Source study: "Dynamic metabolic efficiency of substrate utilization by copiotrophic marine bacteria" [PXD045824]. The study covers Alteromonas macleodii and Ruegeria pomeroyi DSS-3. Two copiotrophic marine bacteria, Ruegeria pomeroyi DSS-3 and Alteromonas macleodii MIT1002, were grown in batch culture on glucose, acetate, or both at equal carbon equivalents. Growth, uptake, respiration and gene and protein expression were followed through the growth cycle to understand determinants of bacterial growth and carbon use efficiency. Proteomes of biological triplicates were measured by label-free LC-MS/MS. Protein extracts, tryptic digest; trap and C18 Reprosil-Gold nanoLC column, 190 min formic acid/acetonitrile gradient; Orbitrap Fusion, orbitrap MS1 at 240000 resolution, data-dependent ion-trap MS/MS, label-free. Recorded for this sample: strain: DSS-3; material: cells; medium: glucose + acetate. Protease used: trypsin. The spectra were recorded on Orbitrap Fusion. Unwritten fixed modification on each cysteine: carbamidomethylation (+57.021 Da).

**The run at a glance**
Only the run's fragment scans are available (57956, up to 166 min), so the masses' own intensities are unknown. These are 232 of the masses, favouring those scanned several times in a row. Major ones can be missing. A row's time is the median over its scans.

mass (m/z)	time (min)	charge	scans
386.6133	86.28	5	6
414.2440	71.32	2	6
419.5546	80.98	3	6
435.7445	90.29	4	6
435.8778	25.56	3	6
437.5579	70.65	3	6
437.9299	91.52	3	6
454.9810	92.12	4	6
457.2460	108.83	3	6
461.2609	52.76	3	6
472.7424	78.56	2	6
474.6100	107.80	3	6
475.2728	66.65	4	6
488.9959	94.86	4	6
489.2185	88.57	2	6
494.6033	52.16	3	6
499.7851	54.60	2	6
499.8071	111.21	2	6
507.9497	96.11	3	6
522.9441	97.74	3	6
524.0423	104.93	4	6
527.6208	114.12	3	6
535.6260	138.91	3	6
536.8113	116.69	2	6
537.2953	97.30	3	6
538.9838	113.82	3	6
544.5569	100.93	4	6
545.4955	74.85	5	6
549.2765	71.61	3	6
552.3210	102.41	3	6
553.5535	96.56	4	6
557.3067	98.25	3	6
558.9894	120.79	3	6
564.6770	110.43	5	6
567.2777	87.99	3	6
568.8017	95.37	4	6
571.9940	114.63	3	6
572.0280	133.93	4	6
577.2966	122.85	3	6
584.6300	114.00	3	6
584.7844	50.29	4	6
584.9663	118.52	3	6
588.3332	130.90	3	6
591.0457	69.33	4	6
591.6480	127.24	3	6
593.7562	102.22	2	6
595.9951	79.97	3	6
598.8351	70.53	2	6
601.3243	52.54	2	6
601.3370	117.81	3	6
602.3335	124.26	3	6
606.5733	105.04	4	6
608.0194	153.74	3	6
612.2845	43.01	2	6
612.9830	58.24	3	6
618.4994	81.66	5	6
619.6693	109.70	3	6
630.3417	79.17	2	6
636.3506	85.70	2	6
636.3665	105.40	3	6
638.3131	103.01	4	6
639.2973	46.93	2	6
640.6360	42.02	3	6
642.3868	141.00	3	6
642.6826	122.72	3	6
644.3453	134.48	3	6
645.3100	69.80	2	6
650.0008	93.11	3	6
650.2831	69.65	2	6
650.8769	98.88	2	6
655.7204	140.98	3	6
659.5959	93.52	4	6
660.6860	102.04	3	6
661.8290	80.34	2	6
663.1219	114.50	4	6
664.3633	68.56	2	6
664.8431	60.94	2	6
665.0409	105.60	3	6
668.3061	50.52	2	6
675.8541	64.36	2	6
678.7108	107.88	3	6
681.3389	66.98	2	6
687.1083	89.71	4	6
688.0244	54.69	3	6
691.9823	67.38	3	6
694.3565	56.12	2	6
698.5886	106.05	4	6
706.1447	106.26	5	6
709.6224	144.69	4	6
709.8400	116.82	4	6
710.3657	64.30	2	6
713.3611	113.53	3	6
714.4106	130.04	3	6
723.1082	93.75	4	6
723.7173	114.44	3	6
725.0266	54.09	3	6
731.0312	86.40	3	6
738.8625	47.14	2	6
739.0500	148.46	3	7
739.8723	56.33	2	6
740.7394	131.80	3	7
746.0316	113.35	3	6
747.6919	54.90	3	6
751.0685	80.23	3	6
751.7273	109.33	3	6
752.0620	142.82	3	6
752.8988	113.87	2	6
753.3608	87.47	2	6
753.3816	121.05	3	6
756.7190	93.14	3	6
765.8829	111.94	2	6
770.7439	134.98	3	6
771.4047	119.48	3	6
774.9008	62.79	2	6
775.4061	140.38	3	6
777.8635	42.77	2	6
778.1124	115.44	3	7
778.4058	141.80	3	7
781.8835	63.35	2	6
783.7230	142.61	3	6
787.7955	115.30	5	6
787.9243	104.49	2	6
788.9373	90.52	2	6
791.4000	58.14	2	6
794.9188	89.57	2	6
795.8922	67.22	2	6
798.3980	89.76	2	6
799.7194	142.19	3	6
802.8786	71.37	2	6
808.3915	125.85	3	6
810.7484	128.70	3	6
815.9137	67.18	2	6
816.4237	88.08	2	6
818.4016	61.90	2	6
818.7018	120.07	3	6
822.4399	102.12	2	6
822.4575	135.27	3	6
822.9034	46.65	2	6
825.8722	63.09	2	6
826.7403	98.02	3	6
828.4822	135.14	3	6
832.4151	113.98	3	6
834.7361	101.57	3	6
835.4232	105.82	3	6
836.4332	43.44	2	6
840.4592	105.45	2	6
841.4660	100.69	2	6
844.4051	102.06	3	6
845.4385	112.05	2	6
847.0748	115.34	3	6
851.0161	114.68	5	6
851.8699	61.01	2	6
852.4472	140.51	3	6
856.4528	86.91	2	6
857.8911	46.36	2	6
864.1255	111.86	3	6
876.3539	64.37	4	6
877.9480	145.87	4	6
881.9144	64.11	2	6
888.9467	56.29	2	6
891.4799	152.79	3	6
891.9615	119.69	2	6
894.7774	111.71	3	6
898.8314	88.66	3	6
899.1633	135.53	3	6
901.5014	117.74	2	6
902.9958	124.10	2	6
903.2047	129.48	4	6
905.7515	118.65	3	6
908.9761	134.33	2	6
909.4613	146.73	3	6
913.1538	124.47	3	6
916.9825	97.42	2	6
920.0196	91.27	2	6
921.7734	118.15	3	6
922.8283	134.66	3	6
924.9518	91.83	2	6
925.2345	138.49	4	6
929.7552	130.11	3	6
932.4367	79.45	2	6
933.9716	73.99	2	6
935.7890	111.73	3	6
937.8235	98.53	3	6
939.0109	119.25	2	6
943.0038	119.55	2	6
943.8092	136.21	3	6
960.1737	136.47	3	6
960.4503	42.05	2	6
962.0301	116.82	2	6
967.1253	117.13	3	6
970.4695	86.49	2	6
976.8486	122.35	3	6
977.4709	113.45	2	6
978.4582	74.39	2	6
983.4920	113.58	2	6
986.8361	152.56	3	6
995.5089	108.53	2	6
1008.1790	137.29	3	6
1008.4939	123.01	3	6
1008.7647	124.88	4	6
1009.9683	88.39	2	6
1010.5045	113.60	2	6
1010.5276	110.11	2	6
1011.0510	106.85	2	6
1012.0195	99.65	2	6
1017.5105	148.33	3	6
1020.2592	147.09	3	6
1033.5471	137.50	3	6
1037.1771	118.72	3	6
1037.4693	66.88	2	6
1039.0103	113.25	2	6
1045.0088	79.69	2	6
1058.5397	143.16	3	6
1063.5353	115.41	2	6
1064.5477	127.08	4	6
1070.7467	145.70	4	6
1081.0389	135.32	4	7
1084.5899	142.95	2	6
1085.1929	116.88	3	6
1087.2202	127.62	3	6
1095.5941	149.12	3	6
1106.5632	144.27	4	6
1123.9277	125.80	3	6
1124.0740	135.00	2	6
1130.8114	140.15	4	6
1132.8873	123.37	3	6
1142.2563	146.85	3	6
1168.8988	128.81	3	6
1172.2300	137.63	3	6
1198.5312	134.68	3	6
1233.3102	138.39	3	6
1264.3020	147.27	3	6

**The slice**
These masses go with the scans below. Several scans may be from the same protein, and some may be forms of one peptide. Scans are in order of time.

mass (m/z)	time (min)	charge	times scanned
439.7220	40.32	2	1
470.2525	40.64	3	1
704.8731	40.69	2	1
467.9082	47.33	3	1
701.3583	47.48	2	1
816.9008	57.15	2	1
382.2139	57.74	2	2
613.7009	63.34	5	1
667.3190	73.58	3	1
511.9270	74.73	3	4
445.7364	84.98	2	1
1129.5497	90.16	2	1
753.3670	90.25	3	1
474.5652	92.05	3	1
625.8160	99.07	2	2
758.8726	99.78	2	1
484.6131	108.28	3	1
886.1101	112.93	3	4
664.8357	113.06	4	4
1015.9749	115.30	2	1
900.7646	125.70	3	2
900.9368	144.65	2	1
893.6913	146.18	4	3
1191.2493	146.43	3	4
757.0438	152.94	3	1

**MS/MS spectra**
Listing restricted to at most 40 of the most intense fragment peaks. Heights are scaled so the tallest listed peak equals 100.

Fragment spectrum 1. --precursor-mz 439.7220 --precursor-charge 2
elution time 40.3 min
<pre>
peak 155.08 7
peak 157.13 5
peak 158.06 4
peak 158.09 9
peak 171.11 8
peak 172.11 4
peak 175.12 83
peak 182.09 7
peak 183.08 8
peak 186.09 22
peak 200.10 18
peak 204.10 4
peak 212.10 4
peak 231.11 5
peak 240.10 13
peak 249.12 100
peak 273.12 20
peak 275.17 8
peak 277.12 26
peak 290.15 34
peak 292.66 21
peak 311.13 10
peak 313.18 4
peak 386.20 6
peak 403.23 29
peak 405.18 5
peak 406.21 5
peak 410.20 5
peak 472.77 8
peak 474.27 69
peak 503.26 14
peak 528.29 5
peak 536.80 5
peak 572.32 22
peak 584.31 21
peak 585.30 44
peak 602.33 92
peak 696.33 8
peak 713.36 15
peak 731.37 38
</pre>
Fragment assignments:
175.12	y(1) +R
290.15	y(2) +D
403.23	y(3) +I
474.27	y(4) +A
602.33	y(5) +Q
731.37	y(6) +E
277.12	b(2) +FE
405.18	b(3) +Q
158.09	y(1)-NH3
273.12	y(2)-NH3
386.20	y(3)-NH3
584.31	y(5)-H2O
585.30	y(5)-NH3
292.66	y(5)-H2O++
713.36	y(6)-H2O
249.12	a(2)
172.11	internal QA-CO
200.10	internal QA
First choice: FEQAIDR
Est. probability: 0.99
Source protein: Virulence factor domain-containing protein (SPO1861, Q5LSA7)

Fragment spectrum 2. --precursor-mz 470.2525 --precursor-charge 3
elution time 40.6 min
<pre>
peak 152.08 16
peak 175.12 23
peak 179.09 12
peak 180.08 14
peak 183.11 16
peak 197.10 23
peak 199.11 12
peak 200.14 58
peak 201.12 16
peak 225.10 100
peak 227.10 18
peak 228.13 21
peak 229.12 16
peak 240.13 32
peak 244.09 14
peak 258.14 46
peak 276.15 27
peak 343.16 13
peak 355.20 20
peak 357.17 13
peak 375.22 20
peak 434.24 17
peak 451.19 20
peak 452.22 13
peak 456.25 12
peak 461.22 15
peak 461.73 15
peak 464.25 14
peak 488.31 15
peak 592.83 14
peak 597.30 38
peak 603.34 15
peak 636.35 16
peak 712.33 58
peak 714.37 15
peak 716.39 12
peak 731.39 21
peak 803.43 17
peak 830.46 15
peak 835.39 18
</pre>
Fragment assignments:
276.15	y(2) +EK
375.22	y(3) +V
488.31	y(4) +I
603.34	y(5) +D
731.39	y(6) +Q
830.46	y(7) +V
592.83	y(10)++ +PEK
636.35	y(11)++ +S
225.10	b(2) +HS
451.19	b(4) +PE
461.22	b(8)++
258.14	y(2)-H2O
714.37	y(6)-NH3
452.22	b(8)-H2O++
197.10	a(2)
464.25	parent-H2O+++
199.11	internal PE-CO
200.14	internal VQ-CO
201.12	internal DI-CO
227.10	internal PE
228.13	internal VQ
229.12	internal DI
244.09	internal QD
343.16	internal VQD
355.20	internal PEK
357.17	internal QDI
456.25	internal VQDI
First choice: HSPEKVQDIVEK
Est. probability: 0.99
Source protein: Glutamyl-tRNA synthetase (SPOA0324, Q5LKQ7)

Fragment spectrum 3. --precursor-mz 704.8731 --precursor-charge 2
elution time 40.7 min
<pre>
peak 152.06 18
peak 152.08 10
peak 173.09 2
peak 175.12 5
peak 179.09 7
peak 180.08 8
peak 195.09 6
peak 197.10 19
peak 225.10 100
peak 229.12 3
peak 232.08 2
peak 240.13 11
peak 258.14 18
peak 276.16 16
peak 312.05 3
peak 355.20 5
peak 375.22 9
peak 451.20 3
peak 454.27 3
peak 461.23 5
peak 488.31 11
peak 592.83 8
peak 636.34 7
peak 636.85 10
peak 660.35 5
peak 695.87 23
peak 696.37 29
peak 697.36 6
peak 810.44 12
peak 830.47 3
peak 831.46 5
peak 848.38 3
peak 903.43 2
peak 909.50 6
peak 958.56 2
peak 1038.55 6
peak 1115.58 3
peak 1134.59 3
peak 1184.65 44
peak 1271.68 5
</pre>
Same neutral mass as scan 2, at another charge and at about the same time. Shared peaks include scan 2's b(4), b(8)++, y(2), y(3), y(4), y(7), y(10)++ and y(11)++.
Fragment assignments:
276.16	y(2) +EK
375.22	y(3) +V
488.31	y(4) +I
830.47	y(7) +VQD
958.56	y(8) +K
1184.65	y(10) +PE
592.83	y(10)++
1271.68	y(11) +S
636.34	y(11)++
225.10	b(2) +HS
451.20	b(4) +PE
461.23	b(8)++
258.14	y(2)-H2O
660.35	b(6)-H2O
903.43	b(8)-H2O
1115.58	b(10)-H2O
197.10	a(2)
695.87	parent-H2O++
696.37	parent-NH3++
229.12	internal DI
355.20	internal PEK
454.27	internal PEKV
697.36	internal PEKVQD
636.85	y(11)++ M+1
First choice: HSPEKVQDIVEK
Est. probability: 0.99
Source protein: Glutamyl-tRNA synthetase (SPOA0324, Q5LKQ7)

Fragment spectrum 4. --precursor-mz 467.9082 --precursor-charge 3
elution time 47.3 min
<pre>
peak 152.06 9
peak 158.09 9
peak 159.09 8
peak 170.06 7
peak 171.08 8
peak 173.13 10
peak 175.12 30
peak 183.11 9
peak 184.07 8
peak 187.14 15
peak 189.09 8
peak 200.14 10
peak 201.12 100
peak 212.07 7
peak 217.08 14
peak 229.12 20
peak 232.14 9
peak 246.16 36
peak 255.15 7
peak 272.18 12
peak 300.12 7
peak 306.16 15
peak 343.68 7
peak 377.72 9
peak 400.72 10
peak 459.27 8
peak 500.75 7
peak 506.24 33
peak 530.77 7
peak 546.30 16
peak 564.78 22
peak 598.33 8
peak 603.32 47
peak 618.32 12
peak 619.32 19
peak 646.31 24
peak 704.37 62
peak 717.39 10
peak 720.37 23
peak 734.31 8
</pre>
Fragment assignments:
175.12	y(1) +R
246.16	y(2) +A
618.32	y(5) +EKD
717.39	y(6) +V
530.77	y(9)++ +SQQ
158.09	y(1)-NH3
212.07	b(2)-NH3
First choice: NNLSQQVEKDAR
Est. probability: 0.90
Source protein: Chromosome partitioning protein ParA (parA, Q5LWF1)

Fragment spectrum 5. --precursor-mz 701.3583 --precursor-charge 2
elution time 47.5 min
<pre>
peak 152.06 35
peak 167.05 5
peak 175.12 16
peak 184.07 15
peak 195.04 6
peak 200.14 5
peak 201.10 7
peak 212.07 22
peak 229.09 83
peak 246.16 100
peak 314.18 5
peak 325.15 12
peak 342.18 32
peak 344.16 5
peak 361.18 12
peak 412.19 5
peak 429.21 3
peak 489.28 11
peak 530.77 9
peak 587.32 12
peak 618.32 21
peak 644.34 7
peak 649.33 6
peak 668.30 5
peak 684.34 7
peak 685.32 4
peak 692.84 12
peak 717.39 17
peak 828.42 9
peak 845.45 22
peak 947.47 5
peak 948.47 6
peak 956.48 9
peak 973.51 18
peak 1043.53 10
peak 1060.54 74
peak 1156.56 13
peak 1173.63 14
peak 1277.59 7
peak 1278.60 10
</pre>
The same neutral mass as scan 4, in a different charge state and at about the same time. Shared peaks include scan 4's y(1), y(2), y(5), y(6) and y(9)++.
Fragment assignments:
175.12	y(1) +R
246.16	y(2) +A
361.18	y(3) +D
489.28	y(4) +K
618.32	y(5) +E
717.39	y(6) +V
845.45	y(7) +Q
973.51	y(8) +Q
1060.54	y(9) +S
530.77	y(9)++
1173.63	y(10) +L
587.32	y(10)++
644.34	y(11)++ +N
229.09	b(2) +NN
342.18	b(3) +L
429.21	b(4) +S
685.32	b(6) +QQ
1156.56	b(10)
344.16	y(3)-NH3
828.42	y(7)-NH3
956.48	y(8)-NH3
212.07	b(2)-NH3
325.15	b(3)-NH3
412.19	b(4)-NH3
668.30	b(6)-NH3
201.10	a(2)
314.18	a(3)
692.84	parent-NH3++
First choice: NNLSQQVEKDAR
Est. probability: 0.99
Source protein: Chromosome partitioning protein ParA (parA, Q5LWF1)

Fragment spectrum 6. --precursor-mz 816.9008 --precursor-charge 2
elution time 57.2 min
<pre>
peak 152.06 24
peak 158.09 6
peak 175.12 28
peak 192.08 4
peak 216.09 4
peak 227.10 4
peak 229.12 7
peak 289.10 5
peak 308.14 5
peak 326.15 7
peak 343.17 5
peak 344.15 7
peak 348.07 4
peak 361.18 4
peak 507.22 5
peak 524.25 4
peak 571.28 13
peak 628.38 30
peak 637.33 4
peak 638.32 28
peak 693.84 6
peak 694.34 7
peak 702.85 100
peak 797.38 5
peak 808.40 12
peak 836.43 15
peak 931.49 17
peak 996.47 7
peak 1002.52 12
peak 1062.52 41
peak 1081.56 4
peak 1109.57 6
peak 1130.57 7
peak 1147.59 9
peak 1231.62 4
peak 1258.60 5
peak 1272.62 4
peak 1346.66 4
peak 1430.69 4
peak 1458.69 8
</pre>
Fragment assignments:
175.12	y(1) +R
361.18	y(3) +GE
524.25	y(4) +Y
637.33	y(5) +L
836.43	y(7) +AQ
1062.52	y(9) +PE
638.32	y(11)++ +GR
702.85	y(12)++ +E
229.12	b(2) +LD
571.28	b(5) +EGR
797.38	b(7) +PE
996.47	b(9) +AQ
1109.57	b(10) +L
1272.62	b(11) +Y
1458.69	b(13) +GE
158.09	y(1)-NH3
343.17	y(3)-H2O
344.15	y(3)-NH3
507.22	y(4)-NH3
693.84	y(12)-H2O++
694.34	y(12)-NH3++
1081.56	a(10)
1430.69	a(13)
808.40	parent-NH3++
227.10	internal PE
First choice: LDEGRPEAQLYGER
Est. probability: 0.99
Source protein: Glutamyl-tRNA synthetase (SPOA0324, Q5LKQ7)
Likely co-fragmented peptide: GACDTQASTDPLTAAR (2+), giving b(3) 289.10, y(6) 628.38, y(9) 931.49, y(10) 1002.52, y(12) 1231.62, y(13) 1346.66

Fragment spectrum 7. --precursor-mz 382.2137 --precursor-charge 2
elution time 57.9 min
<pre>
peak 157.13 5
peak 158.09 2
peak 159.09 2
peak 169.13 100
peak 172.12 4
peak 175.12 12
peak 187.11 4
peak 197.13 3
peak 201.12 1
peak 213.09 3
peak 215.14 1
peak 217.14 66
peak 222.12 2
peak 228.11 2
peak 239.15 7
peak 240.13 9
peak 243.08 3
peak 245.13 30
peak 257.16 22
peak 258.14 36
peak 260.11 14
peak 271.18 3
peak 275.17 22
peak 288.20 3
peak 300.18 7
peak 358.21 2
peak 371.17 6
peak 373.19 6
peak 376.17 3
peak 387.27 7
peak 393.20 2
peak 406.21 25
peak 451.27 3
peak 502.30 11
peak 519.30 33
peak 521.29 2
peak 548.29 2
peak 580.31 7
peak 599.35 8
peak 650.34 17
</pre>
Fragment assignments:
175.12	y(1) +R
650.34	y(6)
158.09	y(1)-NH3
First choice: IHSPGPR
Est. probability: 0.25
Runners-up: LSM(ox)GALR, 0.15; something else, 0.60
Source protein: Uncharacterized protein (KBY27_06290, A0A9Q3ZMX3), if the peptide is right

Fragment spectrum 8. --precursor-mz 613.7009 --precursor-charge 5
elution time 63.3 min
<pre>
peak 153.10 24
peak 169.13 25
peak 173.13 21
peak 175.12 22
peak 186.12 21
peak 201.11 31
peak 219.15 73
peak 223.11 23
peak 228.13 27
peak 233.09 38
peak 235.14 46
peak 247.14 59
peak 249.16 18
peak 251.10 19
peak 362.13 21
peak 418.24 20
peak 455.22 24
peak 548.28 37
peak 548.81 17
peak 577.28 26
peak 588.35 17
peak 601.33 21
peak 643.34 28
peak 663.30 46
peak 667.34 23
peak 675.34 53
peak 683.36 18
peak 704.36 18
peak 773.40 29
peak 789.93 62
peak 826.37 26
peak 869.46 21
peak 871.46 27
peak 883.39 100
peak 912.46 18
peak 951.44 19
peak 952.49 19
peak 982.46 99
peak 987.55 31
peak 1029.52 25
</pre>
Fragment assignments: no assignments
First choice: unknown

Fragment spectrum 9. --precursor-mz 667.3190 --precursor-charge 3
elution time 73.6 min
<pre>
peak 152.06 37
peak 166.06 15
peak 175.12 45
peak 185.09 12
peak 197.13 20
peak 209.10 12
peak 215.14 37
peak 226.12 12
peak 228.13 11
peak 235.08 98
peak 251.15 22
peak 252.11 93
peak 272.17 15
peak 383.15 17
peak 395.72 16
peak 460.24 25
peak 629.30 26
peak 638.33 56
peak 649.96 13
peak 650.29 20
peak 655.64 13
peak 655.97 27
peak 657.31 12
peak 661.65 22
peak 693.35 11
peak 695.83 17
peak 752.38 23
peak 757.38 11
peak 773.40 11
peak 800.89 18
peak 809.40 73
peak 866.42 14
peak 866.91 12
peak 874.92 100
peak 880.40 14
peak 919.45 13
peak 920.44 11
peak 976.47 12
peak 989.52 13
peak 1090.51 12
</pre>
Fragment assignments:
175.12	y(1) +R
272.17	y(2) +P
395.72	y(6)++
460.24	y(7)++ +E
638.33	y(10)++ +NLE
752.38	y(12)++ +LD
809.40	y(13)++ +N
874.92	y(14)++ +M
629.30	y(15)+++ +H
252.11	b(2) +NH
383.15	b(3) +M
773.40	y(6)-NH3
800.89	y(13)-NH3++
235.08	b(2)-NH3
661.65	parent-NH3+++
228.13	internal NL
First choice: NHMNLDNLEESQRFPR
Est. probability: 0.99
Source protein: Choline sulfatase (betC-1, Q5LUH1)

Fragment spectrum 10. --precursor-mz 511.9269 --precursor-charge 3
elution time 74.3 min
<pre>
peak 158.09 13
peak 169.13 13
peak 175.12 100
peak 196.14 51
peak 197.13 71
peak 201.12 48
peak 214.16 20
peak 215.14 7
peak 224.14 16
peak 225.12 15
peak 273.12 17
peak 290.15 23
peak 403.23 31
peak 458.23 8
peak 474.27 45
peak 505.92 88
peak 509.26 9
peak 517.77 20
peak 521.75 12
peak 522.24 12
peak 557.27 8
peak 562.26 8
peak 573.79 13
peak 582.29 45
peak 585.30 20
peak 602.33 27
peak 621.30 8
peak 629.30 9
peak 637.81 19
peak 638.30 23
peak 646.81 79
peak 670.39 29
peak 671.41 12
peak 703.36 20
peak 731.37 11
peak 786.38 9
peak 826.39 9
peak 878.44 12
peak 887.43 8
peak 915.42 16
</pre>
Against scan 1, the neutral mass is about 655.33 Da heavier. Shared peaks include that scan's y(1), y(2), y(3), y(4), y(5) and y(6).
Fragment assignments:
175.12	y(1) +R
290.15	y(2) +D
403.23	y(3) +I
474.27	y(4) +A
602.33	y(5) +Q
731.37	y(6) +E
878.44	y(7) +F
517.77	y(8)++ +R
582.29	y(9)++ +E
646.81	y(10)++ +E
703.36	y(11)++ +L
158.09	y(1)-NH3
273.12	y(2)-NH3
585.30	y(5)-NH3
509.26	y(8)-NH3++
573.79	y(9)-NH3++
637.81	y(10)-H2O++
638.30	y(10)-NH3++
224.14	b(2)-H2O
225.12	b(2)-NH3
786.38	b(6)-NH3
915.42	b(7)-NH3
521.75	b(8)-H2O++
522.24	b(8)-NH3++
557.27	b(9)-H2O++
214.16	a(2)
505.92	parent-H2O+++
562.26	internal EERF
First choice: QLEERFEQAIDR
Est. probability: 0.99
Source protein: Virulence factor domain-containing protein (SPO1861, Q5LSA7)

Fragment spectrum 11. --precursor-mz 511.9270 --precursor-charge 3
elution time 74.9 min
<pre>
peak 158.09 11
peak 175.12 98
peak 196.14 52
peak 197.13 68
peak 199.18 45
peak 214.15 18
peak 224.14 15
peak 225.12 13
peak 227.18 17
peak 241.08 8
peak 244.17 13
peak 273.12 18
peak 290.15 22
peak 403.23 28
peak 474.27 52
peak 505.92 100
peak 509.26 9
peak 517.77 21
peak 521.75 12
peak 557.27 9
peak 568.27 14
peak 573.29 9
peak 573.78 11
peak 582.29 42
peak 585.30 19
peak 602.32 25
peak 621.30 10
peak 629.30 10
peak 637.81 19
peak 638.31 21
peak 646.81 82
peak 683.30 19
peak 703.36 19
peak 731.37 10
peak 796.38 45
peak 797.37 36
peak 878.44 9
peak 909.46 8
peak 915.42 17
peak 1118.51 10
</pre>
Same precursor as scan 10. Shared peaks include that scan's y(4), y(5), y(6), y(7), y(8)++, y(9)++, y(10)++ and y(11)++.
Fragment assignments:
175.12	y(1) +R
290.15	y(2) +D
403.23	y(3) +I
474.27	y(4) +A
602.32	y(5) +Q
731.37	y(6) +E
878.44	y(7) +F
517.77	y(8)++ +R
582.29	y(9)++ +E
646.81	y(10)++ +E
703.36	y(11)++ +L
158.09	y(1)-NH3
273.12	y(2)-NH3
585.30	y(5)-NH3
509.26	y(8)-NH3++
573.29	y(9)-H2O++
573.78	y(9)-NH3++
637.81	y(10)-H2O++
638.31	y(10)-NH3++
224.14	b(2)-H2O
225.12	b(2)-NH3
915.42	b(7)-NH3
521.75	b(8)-H2O++
557.27	b(9)-H2O++
214.15	a(2)
505.92	parent-H2O+++
First choice: QLEERFEQAIDR
Est. probability: 0.99
Source protein: Virulence factor domain-containing protein (SPO1861, Q5LSA7)

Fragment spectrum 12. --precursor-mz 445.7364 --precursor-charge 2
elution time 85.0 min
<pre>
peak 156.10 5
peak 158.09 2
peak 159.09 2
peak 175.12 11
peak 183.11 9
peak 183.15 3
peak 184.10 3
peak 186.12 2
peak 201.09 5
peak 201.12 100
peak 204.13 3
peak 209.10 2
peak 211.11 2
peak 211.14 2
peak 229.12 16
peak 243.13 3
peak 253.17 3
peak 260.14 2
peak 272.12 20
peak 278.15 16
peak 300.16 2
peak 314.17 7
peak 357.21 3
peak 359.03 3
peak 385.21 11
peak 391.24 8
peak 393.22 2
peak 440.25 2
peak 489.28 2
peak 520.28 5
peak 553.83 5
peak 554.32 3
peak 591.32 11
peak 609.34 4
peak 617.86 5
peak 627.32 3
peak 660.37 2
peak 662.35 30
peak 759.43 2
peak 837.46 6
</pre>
Fragment assignments:
278.15	y(2) +MK
391.24	y(3) +L
520.28	y(4) +E
591.32	y(5) +A
662.35	y(6) +A
229.12	b(2) +DL
300.16	b(3) +A
260.14	y(2)-H2O
211.11	b(2)-H2O
201.12	a(2)
201.09	internal AE
243.13	internal EL
272.12	internal AAE
314.17	internal AEL
385.21	internal LAAE
First choice: DLAAELMK
Est. probability: 0.99
Source protein: Chromosome partitioning protein ParA (parA, Q5LWF1)

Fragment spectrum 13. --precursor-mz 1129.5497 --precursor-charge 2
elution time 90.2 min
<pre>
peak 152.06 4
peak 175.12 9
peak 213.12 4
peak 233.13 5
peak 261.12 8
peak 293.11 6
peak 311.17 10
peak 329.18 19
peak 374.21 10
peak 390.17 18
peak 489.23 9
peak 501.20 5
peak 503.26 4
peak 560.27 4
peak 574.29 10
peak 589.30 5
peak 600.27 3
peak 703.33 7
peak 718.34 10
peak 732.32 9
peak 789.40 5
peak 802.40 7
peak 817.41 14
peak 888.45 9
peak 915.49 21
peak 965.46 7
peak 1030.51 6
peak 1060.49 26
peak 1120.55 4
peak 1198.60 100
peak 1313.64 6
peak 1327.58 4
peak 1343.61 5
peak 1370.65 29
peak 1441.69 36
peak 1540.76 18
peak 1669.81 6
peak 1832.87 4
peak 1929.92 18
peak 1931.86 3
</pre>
Fragment assignments:
175.12	y(1) +R
374.21	y(3) +AQ
503.26	y(4) +E
574.29	y(5) +A
703.33	y(6) +E
802.40	y(7) +V
915.49	y(8) +I
1030.51	y(9) +D
1198.60	y(11) +PA
1313.64	y(12) +D
1370.65	y(13) +G
1441.69	y(14) +A
1540.76	y(15) +V
1669.81	y(16) +E
1832.87	y(17) +Y
1929.92	y(18) +P
965.46	y(18)++
329.18	b(3) +KAE
589.30	b(5) +PY
718.34	b(6) +E
817.41	b(7) +V
888.45	b(8) +A
1060.49	b(10) +GD
1343.61	b(13) +PAD
311.17	b(3)-H2O
1120.55	parent-H2O++
233.13	internal PY-CO
261.12	internal PY
293.11	internal YE
390.17	internal EPY
489.23	internal PYEV
560.27	internal PYEVA
First choice: KAEPYEVAGDPADIVEAEAQR
Est. probability: 0.99
Source protein: Virulence factor domain-containing protein (SPO1861, Q5LSA7)

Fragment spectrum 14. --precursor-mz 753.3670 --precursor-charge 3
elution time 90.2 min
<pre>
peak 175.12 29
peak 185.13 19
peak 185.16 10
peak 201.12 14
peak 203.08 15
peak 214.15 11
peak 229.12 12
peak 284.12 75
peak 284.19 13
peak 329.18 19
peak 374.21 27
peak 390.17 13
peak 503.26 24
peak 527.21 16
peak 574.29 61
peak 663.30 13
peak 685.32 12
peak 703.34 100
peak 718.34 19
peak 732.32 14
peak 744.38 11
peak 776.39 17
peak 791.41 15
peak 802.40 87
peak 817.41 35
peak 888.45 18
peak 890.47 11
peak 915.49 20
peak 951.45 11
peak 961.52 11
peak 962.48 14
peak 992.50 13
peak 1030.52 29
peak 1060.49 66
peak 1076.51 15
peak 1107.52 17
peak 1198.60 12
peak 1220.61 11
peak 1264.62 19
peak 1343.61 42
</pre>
The same neutral mass as scan 13, in a different charge state and at about the same time. Recurring here: scan 13's y(3), y(4), y(5), y(6), y(7), y(8), y(9) and y(11).
Fragment assignments:
175.12	y(1) +R
374.21	y(3) +AQ
503.26	y(4) +E
574.29	y(5) +A
703.34	y(6) +E
802.40	y(7) +V
915.49	y(8) +I
1030.52	y(9) +D
1198.60	y(11) +PA
329.18	b(3) +KAE
718.34	b(6) +PYE
817.41	b(7) +V
1060.49	b(10) +AGD
1343.61	b(13) +PAD
685.32	y(6)-H2O
663.30	b(13)-H2O++
201.12	internal EV-CO
229.12	internal EV
284.12	internal DPA
390.17	internal EPY
First choice: KAEPYEVAGDPADIVEAEAQR
Est. probability: 0.99
Source protein: Virulence factor domain-containing protein (SPO1861, Q5LSA7)

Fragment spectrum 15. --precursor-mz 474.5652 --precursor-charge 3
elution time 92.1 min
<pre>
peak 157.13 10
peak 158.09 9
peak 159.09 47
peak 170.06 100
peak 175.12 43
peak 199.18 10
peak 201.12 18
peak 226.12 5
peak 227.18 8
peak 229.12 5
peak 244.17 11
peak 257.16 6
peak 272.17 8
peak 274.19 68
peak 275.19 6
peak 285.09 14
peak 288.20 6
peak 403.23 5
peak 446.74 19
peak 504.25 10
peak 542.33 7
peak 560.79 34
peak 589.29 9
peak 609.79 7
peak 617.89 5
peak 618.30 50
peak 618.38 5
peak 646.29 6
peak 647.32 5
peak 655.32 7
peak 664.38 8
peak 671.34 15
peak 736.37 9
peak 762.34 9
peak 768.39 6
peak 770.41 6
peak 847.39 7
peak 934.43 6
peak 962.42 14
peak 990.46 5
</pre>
Fragment assignments:
175.12	y(1) +R
274.19	y(2) +V
403.23	y(3) +E
589.29	y(5) +DA
736.37	y(6) +F
446.74	y(7)++ +R
504.25	y(8)++ +D
560.79	y(9)++ +L
618.30	y(10)++ +D
158.09	y(1)-NH3
257.16	y(2)-NH3
990.46	y(8)-NH3
609.79	y(10)-NH3++
201.12	internal DL-CO
229.12	internal DL
159.09	imm(W)
First choice: WDLDRFDAEVR
Est. probability: 0.99
Source protein: Choline sulfatase (betC-1, Q5LUH1)

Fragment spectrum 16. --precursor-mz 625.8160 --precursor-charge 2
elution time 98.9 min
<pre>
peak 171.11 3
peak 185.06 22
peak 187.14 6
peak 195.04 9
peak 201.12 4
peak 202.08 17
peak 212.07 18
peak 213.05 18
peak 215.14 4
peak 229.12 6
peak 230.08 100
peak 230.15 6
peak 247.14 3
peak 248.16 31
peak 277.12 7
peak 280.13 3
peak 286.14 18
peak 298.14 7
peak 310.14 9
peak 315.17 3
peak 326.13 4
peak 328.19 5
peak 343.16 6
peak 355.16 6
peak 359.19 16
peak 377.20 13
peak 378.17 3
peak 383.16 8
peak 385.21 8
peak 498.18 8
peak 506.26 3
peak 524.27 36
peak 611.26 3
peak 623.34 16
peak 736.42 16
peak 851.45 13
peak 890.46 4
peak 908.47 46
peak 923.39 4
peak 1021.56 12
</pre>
Fragment assignments:
248.16	y(2) +TK
377.20	y(3) +E
524.27	y(4) +F
623.34	y(5) +V
736.42	y(6) +L
851.45	y(7) +D
908.47	y(8) +G
1021.56	y(9) +L
230.08	b(2) +DN
343.16	b(3) +L
230.15	y(2)-H2O
359.19	y(3)-H2O
506.26	y(4)-H2O
890.46	y(8)-H2O
212.07	b(2)-H2O
213.05	b(2)-NH3
326.13	b(3)-NH3
383.16	b(4)-NH3
498.18	b(5)-NH3
611.26	b(6)-NH3
202.08	a(2)
315.17	a(3)
171.11	internal LG
201.12	internal DL-CO
229.12	internal DL
247.14	internal VF
277.12	internal FE
286.14	internal LGD
328.19	internal DLV
378.17	internal FET
385.21	internal GDLV
First choice: DNLGDLVFETK
Est. probability: 0.99
Source protein: Chromosome partitioning protein ParA (parA, Q5LWF1)

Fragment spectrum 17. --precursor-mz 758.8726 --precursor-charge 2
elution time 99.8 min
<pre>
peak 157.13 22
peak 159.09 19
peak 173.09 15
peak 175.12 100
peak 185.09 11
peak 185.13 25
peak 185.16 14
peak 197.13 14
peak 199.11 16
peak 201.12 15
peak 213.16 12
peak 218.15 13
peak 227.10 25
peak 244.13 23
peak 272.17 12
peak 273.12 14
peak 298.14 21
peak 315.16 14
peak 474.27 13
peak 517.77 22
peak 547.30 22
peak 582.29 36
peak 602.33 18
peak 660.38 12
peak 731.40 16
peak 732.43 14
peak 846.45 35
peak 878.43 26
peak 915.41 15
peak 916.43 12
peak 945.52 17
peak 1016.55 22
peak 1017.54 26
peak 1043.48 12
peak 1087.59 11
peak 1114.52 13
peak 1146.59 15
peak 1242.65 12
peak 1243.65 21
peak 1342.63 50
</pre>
Against scan 10, this peptide measures about 17.03 Da lighter. The peaks in common include that scan's y(1), y(4), y(5), y(7), y(8)++ and y(9)++.
Fragment assignments:
175.12	y(1) +R
474.27	y(4) +AID
602.33	y(5) +Q
878.43	y(7) +FE
517.77	y(8)++ +R
582.29	y(9)++ +E
915.41	b(7)
1043.48	b(8) +Q
1114.52	b(9) +A
1342.63	b(11) +ID
273.12	y(2)-NH3
197.13	a(2)
First choice: (pyro)-QLEERFEQAIDR
Est. probability: 0.99
Source protein: Virulence factor domain-containing protein (SPO1861, Q5LSA7)
Likely co-fragmented peptide: ALSPEAVDAIGAFPR (2+), giving b(2) 185.13, y(5) 547.30, y(6) 660.38, y(8) 846.45, y(9) 945.52, y(10) 1016.55, y(12) 1242.65

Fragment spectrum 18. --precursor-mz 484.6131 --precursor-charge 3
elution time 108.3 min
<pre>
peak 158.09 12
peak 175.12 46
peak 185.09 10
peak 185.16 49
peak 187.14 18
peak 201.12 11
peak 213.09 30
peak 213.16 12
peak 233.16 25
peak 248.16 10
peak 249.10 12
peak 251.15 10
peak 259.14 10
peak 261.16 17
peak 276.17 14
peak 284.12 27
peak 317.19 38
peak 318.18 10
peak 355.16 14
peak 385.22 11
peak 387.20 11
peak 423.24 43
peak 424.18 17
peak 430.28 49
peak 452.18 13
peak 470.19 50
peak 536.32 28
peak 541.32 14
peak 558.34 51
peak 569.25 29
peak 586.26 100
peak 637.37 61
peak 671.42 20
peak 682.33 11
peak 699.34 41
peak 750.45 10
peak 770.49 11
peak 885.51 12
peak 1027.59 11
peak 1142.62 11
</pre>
Fragment assignments:
175.12	y(1) +R
317.19	y(3) +AA
430.28	y(4) +I
558.34	y(5) +Q
671.42	y(6) +L
770.49	y(7) +V
885.51	y(8) +D
1027.59	y(10) +AA
1142.62	y(11) +D
213.16	b(2) +LV
158.09	y(1)-NH3
185.16	a(2)
284.12	internal PDA
355.16	internal PDAA
470.19	internal PDAAD
569.25	internal PDAADV
First choice: LVPDAADVLQIAAR
Est. probability: 0.99
Source protein: Glutamyl-tRNA synthetase (SPOA0324, Q5LKQ7)
Likely co-fragmented peptide: QRGEDILTLFTR (3+), giving y(2) 276.17, y(3) 423.24, y(4) 536.32, b(5) 586.26, y(5) 637.37, b(6) 699.34, y(6) 750.45

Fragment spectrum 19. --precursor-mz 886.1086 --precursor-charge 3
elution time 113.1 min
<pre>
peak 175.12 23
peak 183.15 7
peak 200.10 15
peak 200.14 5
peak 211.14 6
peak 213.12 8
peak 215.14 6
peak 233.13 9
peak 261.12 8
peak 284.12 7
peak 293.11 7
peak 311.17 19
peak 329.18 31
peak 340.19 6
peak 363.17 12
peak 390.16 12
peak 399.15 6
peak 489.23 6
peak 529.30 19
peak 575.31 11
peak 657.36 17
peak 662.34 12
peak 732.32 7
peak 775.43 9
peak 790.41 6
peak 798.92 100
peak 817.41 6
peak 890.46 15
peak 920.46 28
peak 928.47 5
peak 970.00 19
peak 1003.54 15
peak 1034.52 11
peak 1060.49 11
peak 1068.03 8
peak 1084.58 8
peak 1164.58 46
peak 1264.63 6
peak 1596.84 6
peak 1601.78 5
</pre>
Relative to scan 13, the neutral mass is about 398.22 Da heavier. Recurring here: that scan's b(3), b(7), b(10) and y(1). Moved by the same mass, divided by the ion's charge: that scan's y(11) to 1596.84 (y(14) here), y(18)++ to 1164.58 (y(21)++ here).
Fragment assignments:
175.12	y(1) +R
657.36	y(11)++
1596.84	y(14) +PAD
798.92	y(14)++
920.46	y(17)++ +AGD
970.00	y(18)++ +V
1034.52	y(19)++ +E
1164.58	y(21)++ +PY
200.14	b(2) +KA
329.18	b(3) +E
817.41	b(7)
1060.49	b(10) +AGD
790.41	y(14)-NH3++
311.17	b(3)-H2O
200.10	internal AQ
233.13	internal PY-CO
261.12	internal PY
284.12	internal DPA
293.11	internal YE
390.16	internal EPY
399.15	internal DPAD
489.23	internal PYEV
First choice: KAEPYEVAGDPADIVEAEAQRLER
Est. probability: 0.90
Source protein: Virulence factor domain-containing protein (SPO1861, Q5LSA7)

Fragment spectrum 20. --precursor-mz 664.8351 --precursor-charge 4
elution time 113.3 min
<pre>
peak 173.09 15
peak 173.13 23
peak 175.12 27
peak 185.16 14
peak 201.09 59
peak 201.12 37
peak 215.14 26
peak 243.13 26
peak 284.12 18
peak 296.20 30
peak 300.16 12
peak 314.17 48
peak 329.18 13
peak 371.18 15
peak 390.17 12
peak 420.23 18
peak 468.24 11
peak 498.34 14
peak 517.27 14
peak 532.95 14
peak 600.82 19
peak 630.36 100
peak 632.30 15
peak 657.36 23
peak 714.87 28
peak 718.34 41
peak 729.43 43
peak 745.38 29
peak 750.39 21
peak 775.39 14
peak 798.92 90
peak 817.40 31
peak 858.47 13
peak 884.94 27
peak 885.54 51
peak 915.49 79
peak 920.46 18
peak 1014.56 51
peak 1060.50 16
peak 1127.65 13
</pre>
The same neutral mass as scan 19, at another charge and at about the same time. The peaks in common include scan 19's b(3), b(7), b(10), y(1), y(11)++, y(14)++ and y(17)++.
Fragment assignments:
175.12	y(1) +R
600.82	y(10)++
657.36	y(11)++ +I
714.87	y(12)++ +D
750.39	y(13)++ +A
798.92	y(14)++ +P
532.95	y(14)+++
884.94	y(16)++ +GD
920.46	y(17)++ +A
329.18	b(3) +KAE
718.34	b(6) +PYE
817.40	b(7) +V
1060.50	b(10) +AGD
284.12	internal DPA
300.16	internal EVA
390.17	internal EPY
First choice: KAEPYEVAGDPADIVEAEAQRLER
Est. probability: 0.90
Source protein: Virulence factor domain-containing protein (SPO1861, Q5LSA7)

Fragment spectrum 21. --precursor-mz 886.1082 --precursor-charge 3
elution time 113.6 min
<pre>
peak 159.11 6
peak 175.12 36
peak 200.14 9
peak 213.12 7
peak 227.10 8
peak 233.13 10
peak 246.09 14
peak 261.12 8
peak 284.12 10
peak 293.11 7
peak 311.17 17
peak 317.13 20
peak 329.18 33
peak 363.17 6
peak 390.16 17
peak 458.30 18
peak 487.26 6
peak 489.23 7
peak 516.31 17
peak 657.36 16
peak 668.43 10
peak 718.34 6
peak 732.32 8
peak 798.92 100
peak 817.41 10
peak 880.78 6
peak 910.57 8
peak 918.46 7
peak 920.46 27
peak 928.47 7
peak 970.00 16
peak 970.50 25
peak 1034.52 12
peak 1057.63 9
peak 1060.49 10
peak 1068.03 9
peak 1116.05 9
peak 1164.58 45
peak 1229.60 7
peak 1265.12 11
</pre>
The same precursor as scan 19. Shared peaks include that scan's b(10), y(1), y(11)++, y(14)++, y(17)++, y(18)++, y(19)++ and y(21)++.
Fragment assignments:
175.12	y(1) +R
657.36	y(11)++
798.92	y(14)++ +PAD
920.46	y(17)++ +AGD
970.00	y(18)++ +V
1034.52	y(19)++ +E
1116.05	y(20)++ +Y
1164.58	y(21)++ +P
200.14	b(2) +KA
329.18	b(3) +E
718.34	b(6) +PYE
817.41	b(7) +V
1060.49	b(10) +AGD
311.17	b(3)-H2O
227.10	internal EP
233.13	internal PY-CO
261.12	internal PY
284.12	internal DPA
293.11	internal YE
390.16	internal EPY
489.23	internal PYEV
970.50	y(18)++ M+1
First choice: KAEPYEVAGDPADIVEAEAQRLER
Est. probability: 0.90
Source protein: Virulence factor domain-containing protein (SPO1861, Q5LSA7)

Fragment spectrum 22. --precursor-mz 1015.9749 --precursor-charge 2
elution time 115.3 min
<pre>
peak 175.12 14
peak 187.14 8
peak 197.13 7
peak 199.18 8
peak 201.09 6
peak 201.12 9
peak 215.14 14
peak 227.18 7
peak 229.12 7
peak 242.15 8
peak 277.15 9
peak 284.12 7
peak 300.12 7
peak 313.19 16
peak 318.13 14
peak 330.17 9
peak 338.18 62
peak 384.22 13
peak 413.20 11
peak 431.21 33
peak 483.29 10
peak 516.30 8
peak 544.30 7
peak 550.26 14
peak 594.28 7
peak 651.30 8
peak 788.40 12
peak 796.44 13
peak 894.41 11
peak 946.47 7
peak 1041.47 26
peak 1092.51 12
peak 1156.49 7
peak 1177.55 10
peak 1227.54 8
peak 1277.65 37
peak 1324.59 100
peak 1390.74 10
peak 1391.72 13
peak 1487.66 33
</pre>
Fragment assignments:
175.12	y(1) +R
338.18	y(2) +Y
550.26	y(4) +PD
651.30	y(5) +T
894.41	y(7) +GW
1041.47	y(8) +F
1156.49	y(9) +D
1227.54	y(10) +A
1324.59	y(11) +P
1487.66	y(12) +Y
215.14	b(2) +LT
431.21	b(4) +TD
197.13	b(2)-H2O
413.20	b(4)-H2O
187.14	a(2)
201.12	internal DI-CO
229.12	internal DI
277.15	internal IY
284.12	internal PAD
300.12	internal TTD-H2O
318.13	internal TTD
330.17	internal TDI
First choice: LTTDIYPADFGWTPDYR
Est. probability: 0.99
Source protein: Choline sulfatase (betC-1, Q5LUH1)

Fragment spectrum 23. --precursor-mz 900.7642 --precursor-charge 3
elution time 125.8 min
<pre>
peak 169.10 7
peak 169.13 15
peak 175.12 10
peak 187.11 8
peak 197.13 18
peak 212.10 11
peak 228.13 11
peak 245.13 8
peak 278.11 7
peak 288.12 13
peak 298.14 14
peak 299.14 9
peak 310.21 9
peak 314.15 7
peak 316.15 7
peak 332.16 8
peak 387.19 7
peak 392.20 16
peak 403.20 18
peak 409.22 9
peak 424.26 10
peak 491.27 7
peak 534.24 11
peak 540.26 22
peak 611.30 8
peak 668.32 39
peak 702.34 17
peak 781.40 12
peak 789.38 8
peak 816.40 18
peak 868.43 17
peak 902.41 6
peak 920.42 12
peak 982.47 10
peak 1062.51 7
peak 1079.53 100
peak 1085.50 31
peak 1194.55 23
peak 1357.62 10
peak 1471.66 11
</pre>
Fragment assignments:
175.12	y(1) +R
409.22	y(3) +AY
540.26	y(4) +M
611.30	y(5) +A
668.32	y(6) +G
781.40	y(7) +L
868.43	y(8) +S
982.47	y(9) +N
1079.53	y(10) +P
1194.55	y(11) +D
1357.62	y(12) +Y
1471.66	y(13) +N
187.11	b(2) +VS
316.15	b(3) +E
387.19	b(4) +A
789.38	b(8)
920.42	b(9) +M
392.20	y(3)-NH3
1062.51	y(10)-NH3
169.10	b(2)-H2O
298.14	b(3)-H2O
902.41	b(9)-H2O
169.13	internal PV-CO
197.13	internal PV
212.10	internal PN
228.13	internal LN
278.11	internal NY
288.12	internal SEA
299.14	internal PNS
310.21	internal PVL
314.15	internal PSF-H2O
332.16	internal PSF
403.20	internal APSF
424.26	internal PVLN
534.24	internal PSFAM
702.34	internal PVLNYD
First choice: VSEAPSFAMPVLNYDPNSLGAMAYR
Est. probability: 0.99
Source protein: Chromosome partitioning protein ParA (parA, Q5LWF1)

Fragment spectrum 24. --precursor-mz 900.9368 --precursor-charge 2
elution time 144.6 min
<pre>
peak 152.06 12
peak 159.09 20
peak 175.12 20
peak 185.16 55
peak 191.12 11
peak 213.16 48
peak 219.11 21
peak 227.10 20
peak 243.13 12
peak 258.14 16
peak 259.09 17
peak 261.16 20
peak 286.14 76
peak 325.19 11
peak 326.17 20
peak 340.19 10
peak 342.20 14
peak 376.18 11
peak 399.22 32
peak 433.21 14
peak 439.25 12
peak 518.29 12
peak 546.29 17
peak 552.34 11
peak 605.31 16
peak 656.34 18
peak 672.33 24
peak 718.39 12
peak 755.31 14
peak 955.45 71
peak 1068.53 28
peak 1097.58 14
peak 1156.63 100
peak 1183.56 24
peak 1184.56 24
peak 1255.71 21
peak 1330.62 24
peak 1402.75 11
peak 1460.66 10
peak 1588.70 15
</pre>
Fragment assignments:
955.45	y(10)
1068.53	y(11) +L
1183.56	y(12) +D
1330.62	y(13) +F
1588.70	y(15) +EE
213.16	b(2) +VL
342.20	b(3) +E
185.16	a(2)
326.17	internal DLP
376.18	internal FDL
1184.56	y(12) M+1
First choice: VLEEFDLPADLATAFAG with a sodium ion in place of a proton (+21.982 Da) (unlocalised)
Est. probability: 0.40
Runners-up: something else, 0.60
Source protein: Glutamyl-tRNA synthetase (SPOA0324, Q5LKQ7), if the peptide is right

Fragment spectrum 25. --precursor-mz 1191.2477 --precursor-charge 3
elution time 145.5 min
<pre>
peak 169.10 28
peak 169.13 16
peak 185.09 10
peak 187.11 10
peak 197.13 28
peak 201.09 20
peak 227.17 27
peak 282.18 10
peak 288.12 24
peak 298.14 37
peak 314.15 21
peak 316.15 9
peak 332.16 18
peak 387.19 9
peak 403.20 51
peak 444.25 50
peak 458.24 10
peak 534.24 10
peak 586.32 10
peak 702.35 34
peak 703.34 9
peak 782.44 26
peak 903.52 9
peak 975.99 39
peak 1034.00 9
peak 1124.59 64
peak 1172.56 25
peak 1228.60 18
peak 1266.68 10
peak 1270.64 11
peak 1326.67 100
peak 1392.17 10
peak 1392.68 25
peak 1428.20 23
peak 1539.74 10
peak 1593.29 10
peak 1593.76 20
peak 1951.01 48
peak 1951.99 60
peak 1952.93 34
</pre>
Against scan 23, this peptide measures about 871.45 Da heavier. The peaks in common include scan 23's b(2), b(3) and b(4). Shifted by that mass: scan 23's y(6) to 1539.74 (y(14) here), y(10) to 1951.01 (y(18) here).
Fragment assignments:
1539.74	y(14)
1951.01	y(18)
975.99	y(18)++
1228.60	y(22)++
1326.67	y(24)++ +PV
1392.17	y(25)++ +M
1593.29	y(29)++
187.11	b(2) +VS
316.15	b(3) +E
387.19	b(4) +A
169.10	b(2)-H2O
298.14	b(3)-H2O
288.12	internal SEA
314.15	internal PSF-H2O
332.16	internal PSF
403.20	internal APSF
534.24	internal PSFAM
1392.68	y(25)++ M+1
First choice: VSEAPSFAMPVLNYDPNSLGAMAYRDLAAELMK
Est. probability: 0.90
Source protein: Chromosome partitioning protein ParA (parA, Q5LWF1)

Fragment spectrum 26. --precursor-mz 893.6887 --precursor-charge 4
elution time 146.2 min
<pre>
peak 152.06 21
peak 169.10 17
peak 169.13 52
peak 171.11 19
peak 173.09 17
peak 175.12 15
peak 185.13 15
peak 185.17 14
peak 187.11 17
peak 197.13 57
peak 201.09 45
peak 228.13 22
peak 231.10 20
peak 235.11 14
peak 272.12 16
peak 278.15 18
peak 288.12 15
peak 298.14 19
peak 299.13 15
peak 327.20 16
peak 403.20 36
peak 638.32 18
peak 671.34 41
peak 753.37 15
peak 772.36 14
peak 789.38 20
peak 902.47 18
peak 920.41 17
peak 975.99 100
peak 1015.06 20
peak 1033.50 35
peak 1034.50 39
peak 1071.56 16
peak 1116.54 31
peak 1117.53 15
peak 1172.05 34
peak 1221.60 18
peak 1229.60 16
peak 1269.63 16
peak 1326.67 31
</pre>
Same neutral mass as scan 25, at another charge. Recurring here: scan 25's b(2), y(18)++ and y(24)++.
Fragment assignments:
278.15	y(2) +MK
975.99	y(18)++
1033.50	y(19)++ +D
1172.05	y(21)++ +NY
1326.67	y(24)++ +PVL
187.11	b(2) +VS
789.38	b(8)
920.41	b(9) +M
1116.54	b(11) +PV
1269.63	y(23)-NH3++
169.10	b(2)-H2O
298.14	b(3)-H2O
272.12	internal AAE
288.12	internal SEA
299.13	internal PNS
327.20	internal VLN
403.20	internal APSF
First choice: VSEAPSFAMPVLNYDPNSLGAMAYRDLAAELMK
Est. probability: 0.90
Source protein: Chromosome partitioning protein ParA (parA, Q5LWF1)

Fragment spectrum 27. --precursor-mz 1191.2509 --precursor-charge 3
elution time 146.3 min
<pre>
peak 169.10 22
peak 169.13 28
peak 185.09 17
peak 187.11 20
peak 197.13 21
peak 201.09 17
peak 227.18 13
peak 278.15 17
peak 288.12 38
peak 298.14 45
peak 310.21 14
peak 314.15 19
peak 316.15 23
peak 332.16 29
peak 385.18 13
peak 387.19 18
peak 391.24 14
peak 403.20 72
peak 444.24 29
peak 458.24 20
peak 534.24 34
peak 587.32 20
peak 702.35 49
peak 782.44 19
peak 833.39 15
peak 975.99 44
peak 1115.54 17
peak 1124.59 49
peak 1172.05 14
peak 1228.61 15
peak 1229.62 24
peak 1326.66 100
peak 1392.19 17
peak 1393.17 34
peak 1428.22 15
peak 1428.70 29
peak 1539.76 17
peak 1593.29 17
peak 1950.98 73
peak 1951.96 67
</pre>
The same neutral mass as scan 26, in a different charge state and at about the same time. Shared peaks include scan 26's b(2), y(2), y(18)++, y(21)++ and y(24)++.
Fragment assignments:
278.15	y(2) +MK
391.24	y(3) +L
1539.76	y(14)
1950.98	y(18)
975.99	y(18)++
1172.05	y(21)++ +NYD
1228.61	y(22)++ +L
1326.66	y(24)++ +PV
1392.19	y(25)++ +M
1593.29	y(29)++
187.11	b(2) +VS
316.15	b(3) +E
387.19	b(4) +A
1229.62	b(12)
169.10	b(2)-H2O
298.14	b(3)-H2O
169.13	internal PV-CO
185.09	internal PS
197.13	internal PV
201.09	internal EA
288.12	internal SEA
310.21	internal PVL
314.15	internal PSF-H2O
332.16	internal PSF
403.20	internal APSF
534.24	internal PSFAM
587.32	internal PVLNY
702.35	internal PVLNYD
First choice: VSEAPSFAMPVLNYDPNSLGAMAYRDLAAELMK
Est. probability: 0.90
Source protein: Chromosome partitioning protein ParA (parA, Q5LWF1)

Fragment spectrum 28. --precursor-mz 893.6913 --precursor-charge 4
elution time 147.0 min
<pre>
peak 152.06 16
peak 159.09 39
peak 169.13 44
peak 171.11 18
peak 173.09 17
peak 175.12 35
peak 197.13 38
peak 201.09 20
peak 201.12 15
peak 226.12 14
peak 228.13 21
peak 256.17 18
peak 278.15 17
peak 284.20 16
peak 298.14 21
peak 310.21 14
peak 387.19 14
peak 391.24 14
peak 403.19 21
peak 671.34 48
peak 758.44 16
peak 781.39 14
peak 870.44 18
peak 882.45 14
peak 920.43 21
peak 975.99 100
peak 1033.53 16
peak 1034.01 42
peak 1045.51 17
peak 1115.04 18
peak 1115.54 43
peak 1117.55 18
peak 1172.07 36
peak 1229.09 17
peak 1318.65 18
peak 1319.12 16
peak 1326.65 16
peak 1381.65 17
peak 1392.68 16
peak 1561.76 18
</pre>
The same neutral mass as scan 27, in a different charge state. Shared peaks include scan 27's b(4), y(2), y(3), y(18)++, y(21)++ and y(24)++.
Fragment assignments:
278.15	y(2) +MK
391.24	y(3) +L
870.44	y(16)++
975.99	y(18)++ +PN
1033.53	y(19)++ +D
1115.04	y(20)++ +Y
1172.07	y(21)++ +N
1326.65	y(24)++ +PVL
387.19	b(4)
920.43	b(9)
298.14	b(3)-H2O
256.17	internal LAA
310.21	internal PVL
1115.54	y(20)++ M+1
First choice: VSEAPSFAMPVLNYDPNSLGAMAYRDLAAELMK
Est. probability: 0.90
Source protein: Chromosome partitioning protein ParA (parA, Q5LWF1)

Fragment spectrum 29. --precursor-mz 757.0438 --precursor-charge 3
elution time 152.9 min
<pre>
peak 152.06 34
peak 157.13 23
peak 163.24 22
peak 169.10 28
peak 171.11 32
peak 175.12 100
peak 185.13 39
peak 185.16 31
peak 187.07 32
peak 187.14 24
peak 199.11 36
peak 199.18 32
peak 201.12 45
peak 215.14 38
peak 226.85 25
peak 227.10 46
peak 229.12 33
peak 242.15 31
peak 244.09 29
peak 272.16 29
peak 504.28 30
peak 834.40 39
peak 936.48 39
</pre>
Fragment assignments: no assignments
First choice: no reliable match

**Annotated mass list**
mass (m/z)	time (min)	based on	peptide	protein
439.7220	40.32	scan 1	FEQAIDR	Virulence factor domain-containing protein (Q5LSA7)
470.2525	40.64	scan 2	HSPEKVQDIVEK	Glutamyl-tRNA synthetase (Q5LKQ7)
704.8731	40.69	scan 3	HSPEKVQDIVEK	Glutamyl-tRNA synthetase (Q5LKQ7)
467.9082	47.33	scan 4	NNLSQQVEKDAR	parA
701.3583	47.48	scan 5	NNLSQQVEKDAR	parA
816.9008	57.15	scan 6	LDEGRPEAQLYGER	Glutamyl-tRNA synthetase (Q5LKQ7)
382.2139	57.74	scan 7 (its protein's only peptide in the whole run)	IHSPGPR (only a guess)	Uncharacterized protein (A0A9Q3ZMX3), if the peptide is right (rests on one peptide)
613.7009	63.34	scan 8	unlabelled	-
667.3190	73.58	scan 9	NHMNLDNLEESQRFPR	betC-1
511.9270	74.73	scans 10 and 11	QLEERFEQAIDR	Virulence factor domain-containing protein (Q5LSA7)
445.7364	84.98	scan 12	DLAAELMK	parA
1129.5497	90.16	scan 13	KAEPYEVAGDPADIVEAEAQR	Virulence factor domain-containing protein (Q5LSA7)
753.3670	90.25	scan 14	KAEPYEVAGDPADIVEAEAQR	Virulence factor domain-containing protein (Q5LSA7)
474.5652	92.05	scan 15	WDLDRFDAEVR	betC-1
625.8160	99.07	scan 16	DNLGDLVFETK	parA
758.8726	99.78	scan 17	(pyro)-QLEERFEQAIDR	Virulence factor domain-containing protein (Q5LSA7)
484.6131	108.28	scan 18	LVPDAADVLQIAAR	Glutamyl-tRNA synthetase (Q5LKQ7)
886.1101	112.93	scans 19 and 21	KAEPYEVAGDPADIVEAEAQRLER	Virulence factor domain-containing protein (Q5LSA7)
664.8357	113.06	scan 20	KAEPYEVAGDPADIVEAEAQRLER	Virulence factor domain-containing protein (Q5LSA7)
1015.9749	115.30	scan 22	LTTDIYPADFGWTPDYR	betC-1
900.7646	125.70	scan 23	VSEAPSFAMPVLNYDPNSLGAMAYR	parA
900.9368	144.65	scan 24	VLEEFDLPADLATAFAG, carrying a sodium ion in place of a proton (+21.982 Da) at an undetermined site (only a guess)	Glutamyl-tRNA synthetase (Q5LKQ7), if the peptide is right
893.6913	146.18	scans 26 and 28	VSEAPSFAMPVLNYDPNSLGAMAYRDLAAELMK	parA
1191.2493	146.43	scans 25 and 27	VSEAPSFAMPVLNYDPNSLGAMAYRDLAAELMK	parA
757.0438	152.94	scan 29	unlabelled	-

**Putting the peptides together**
- Scans 1, 10, 11, 13, 14, 17, 19, 20 and 21: 4 peptides of Virulence factor domain-containing protein (SPO1861, Q5LSA7). These scans cover residues 28-39 and 58-81 of its 98 residues.
- Scans 2, 3, 6 and 18: 3 peptides of Glutamyl-tRNA synthetase (SPOA0324, Q5LKQ7). These scans cover residues 22-35, 43-56 and 147-158 of its 187 residues. Scan 24 may belong here too.
- Scans 4, 5, 12, 16, 23, 25, 26, 27 and 28: 5 peptides of Chromosome partitioning protein ParA (parA, Q5LWF1). These scans cover residues 199-221 and 228-260 of its 267 residues.
- Scans 9, 15 and 22: 3 peptides of Choline sulfatase (betC-1, Q5LUH1). These scans cover residues 116-132, 439-449 and 485-500 of its 502 residues.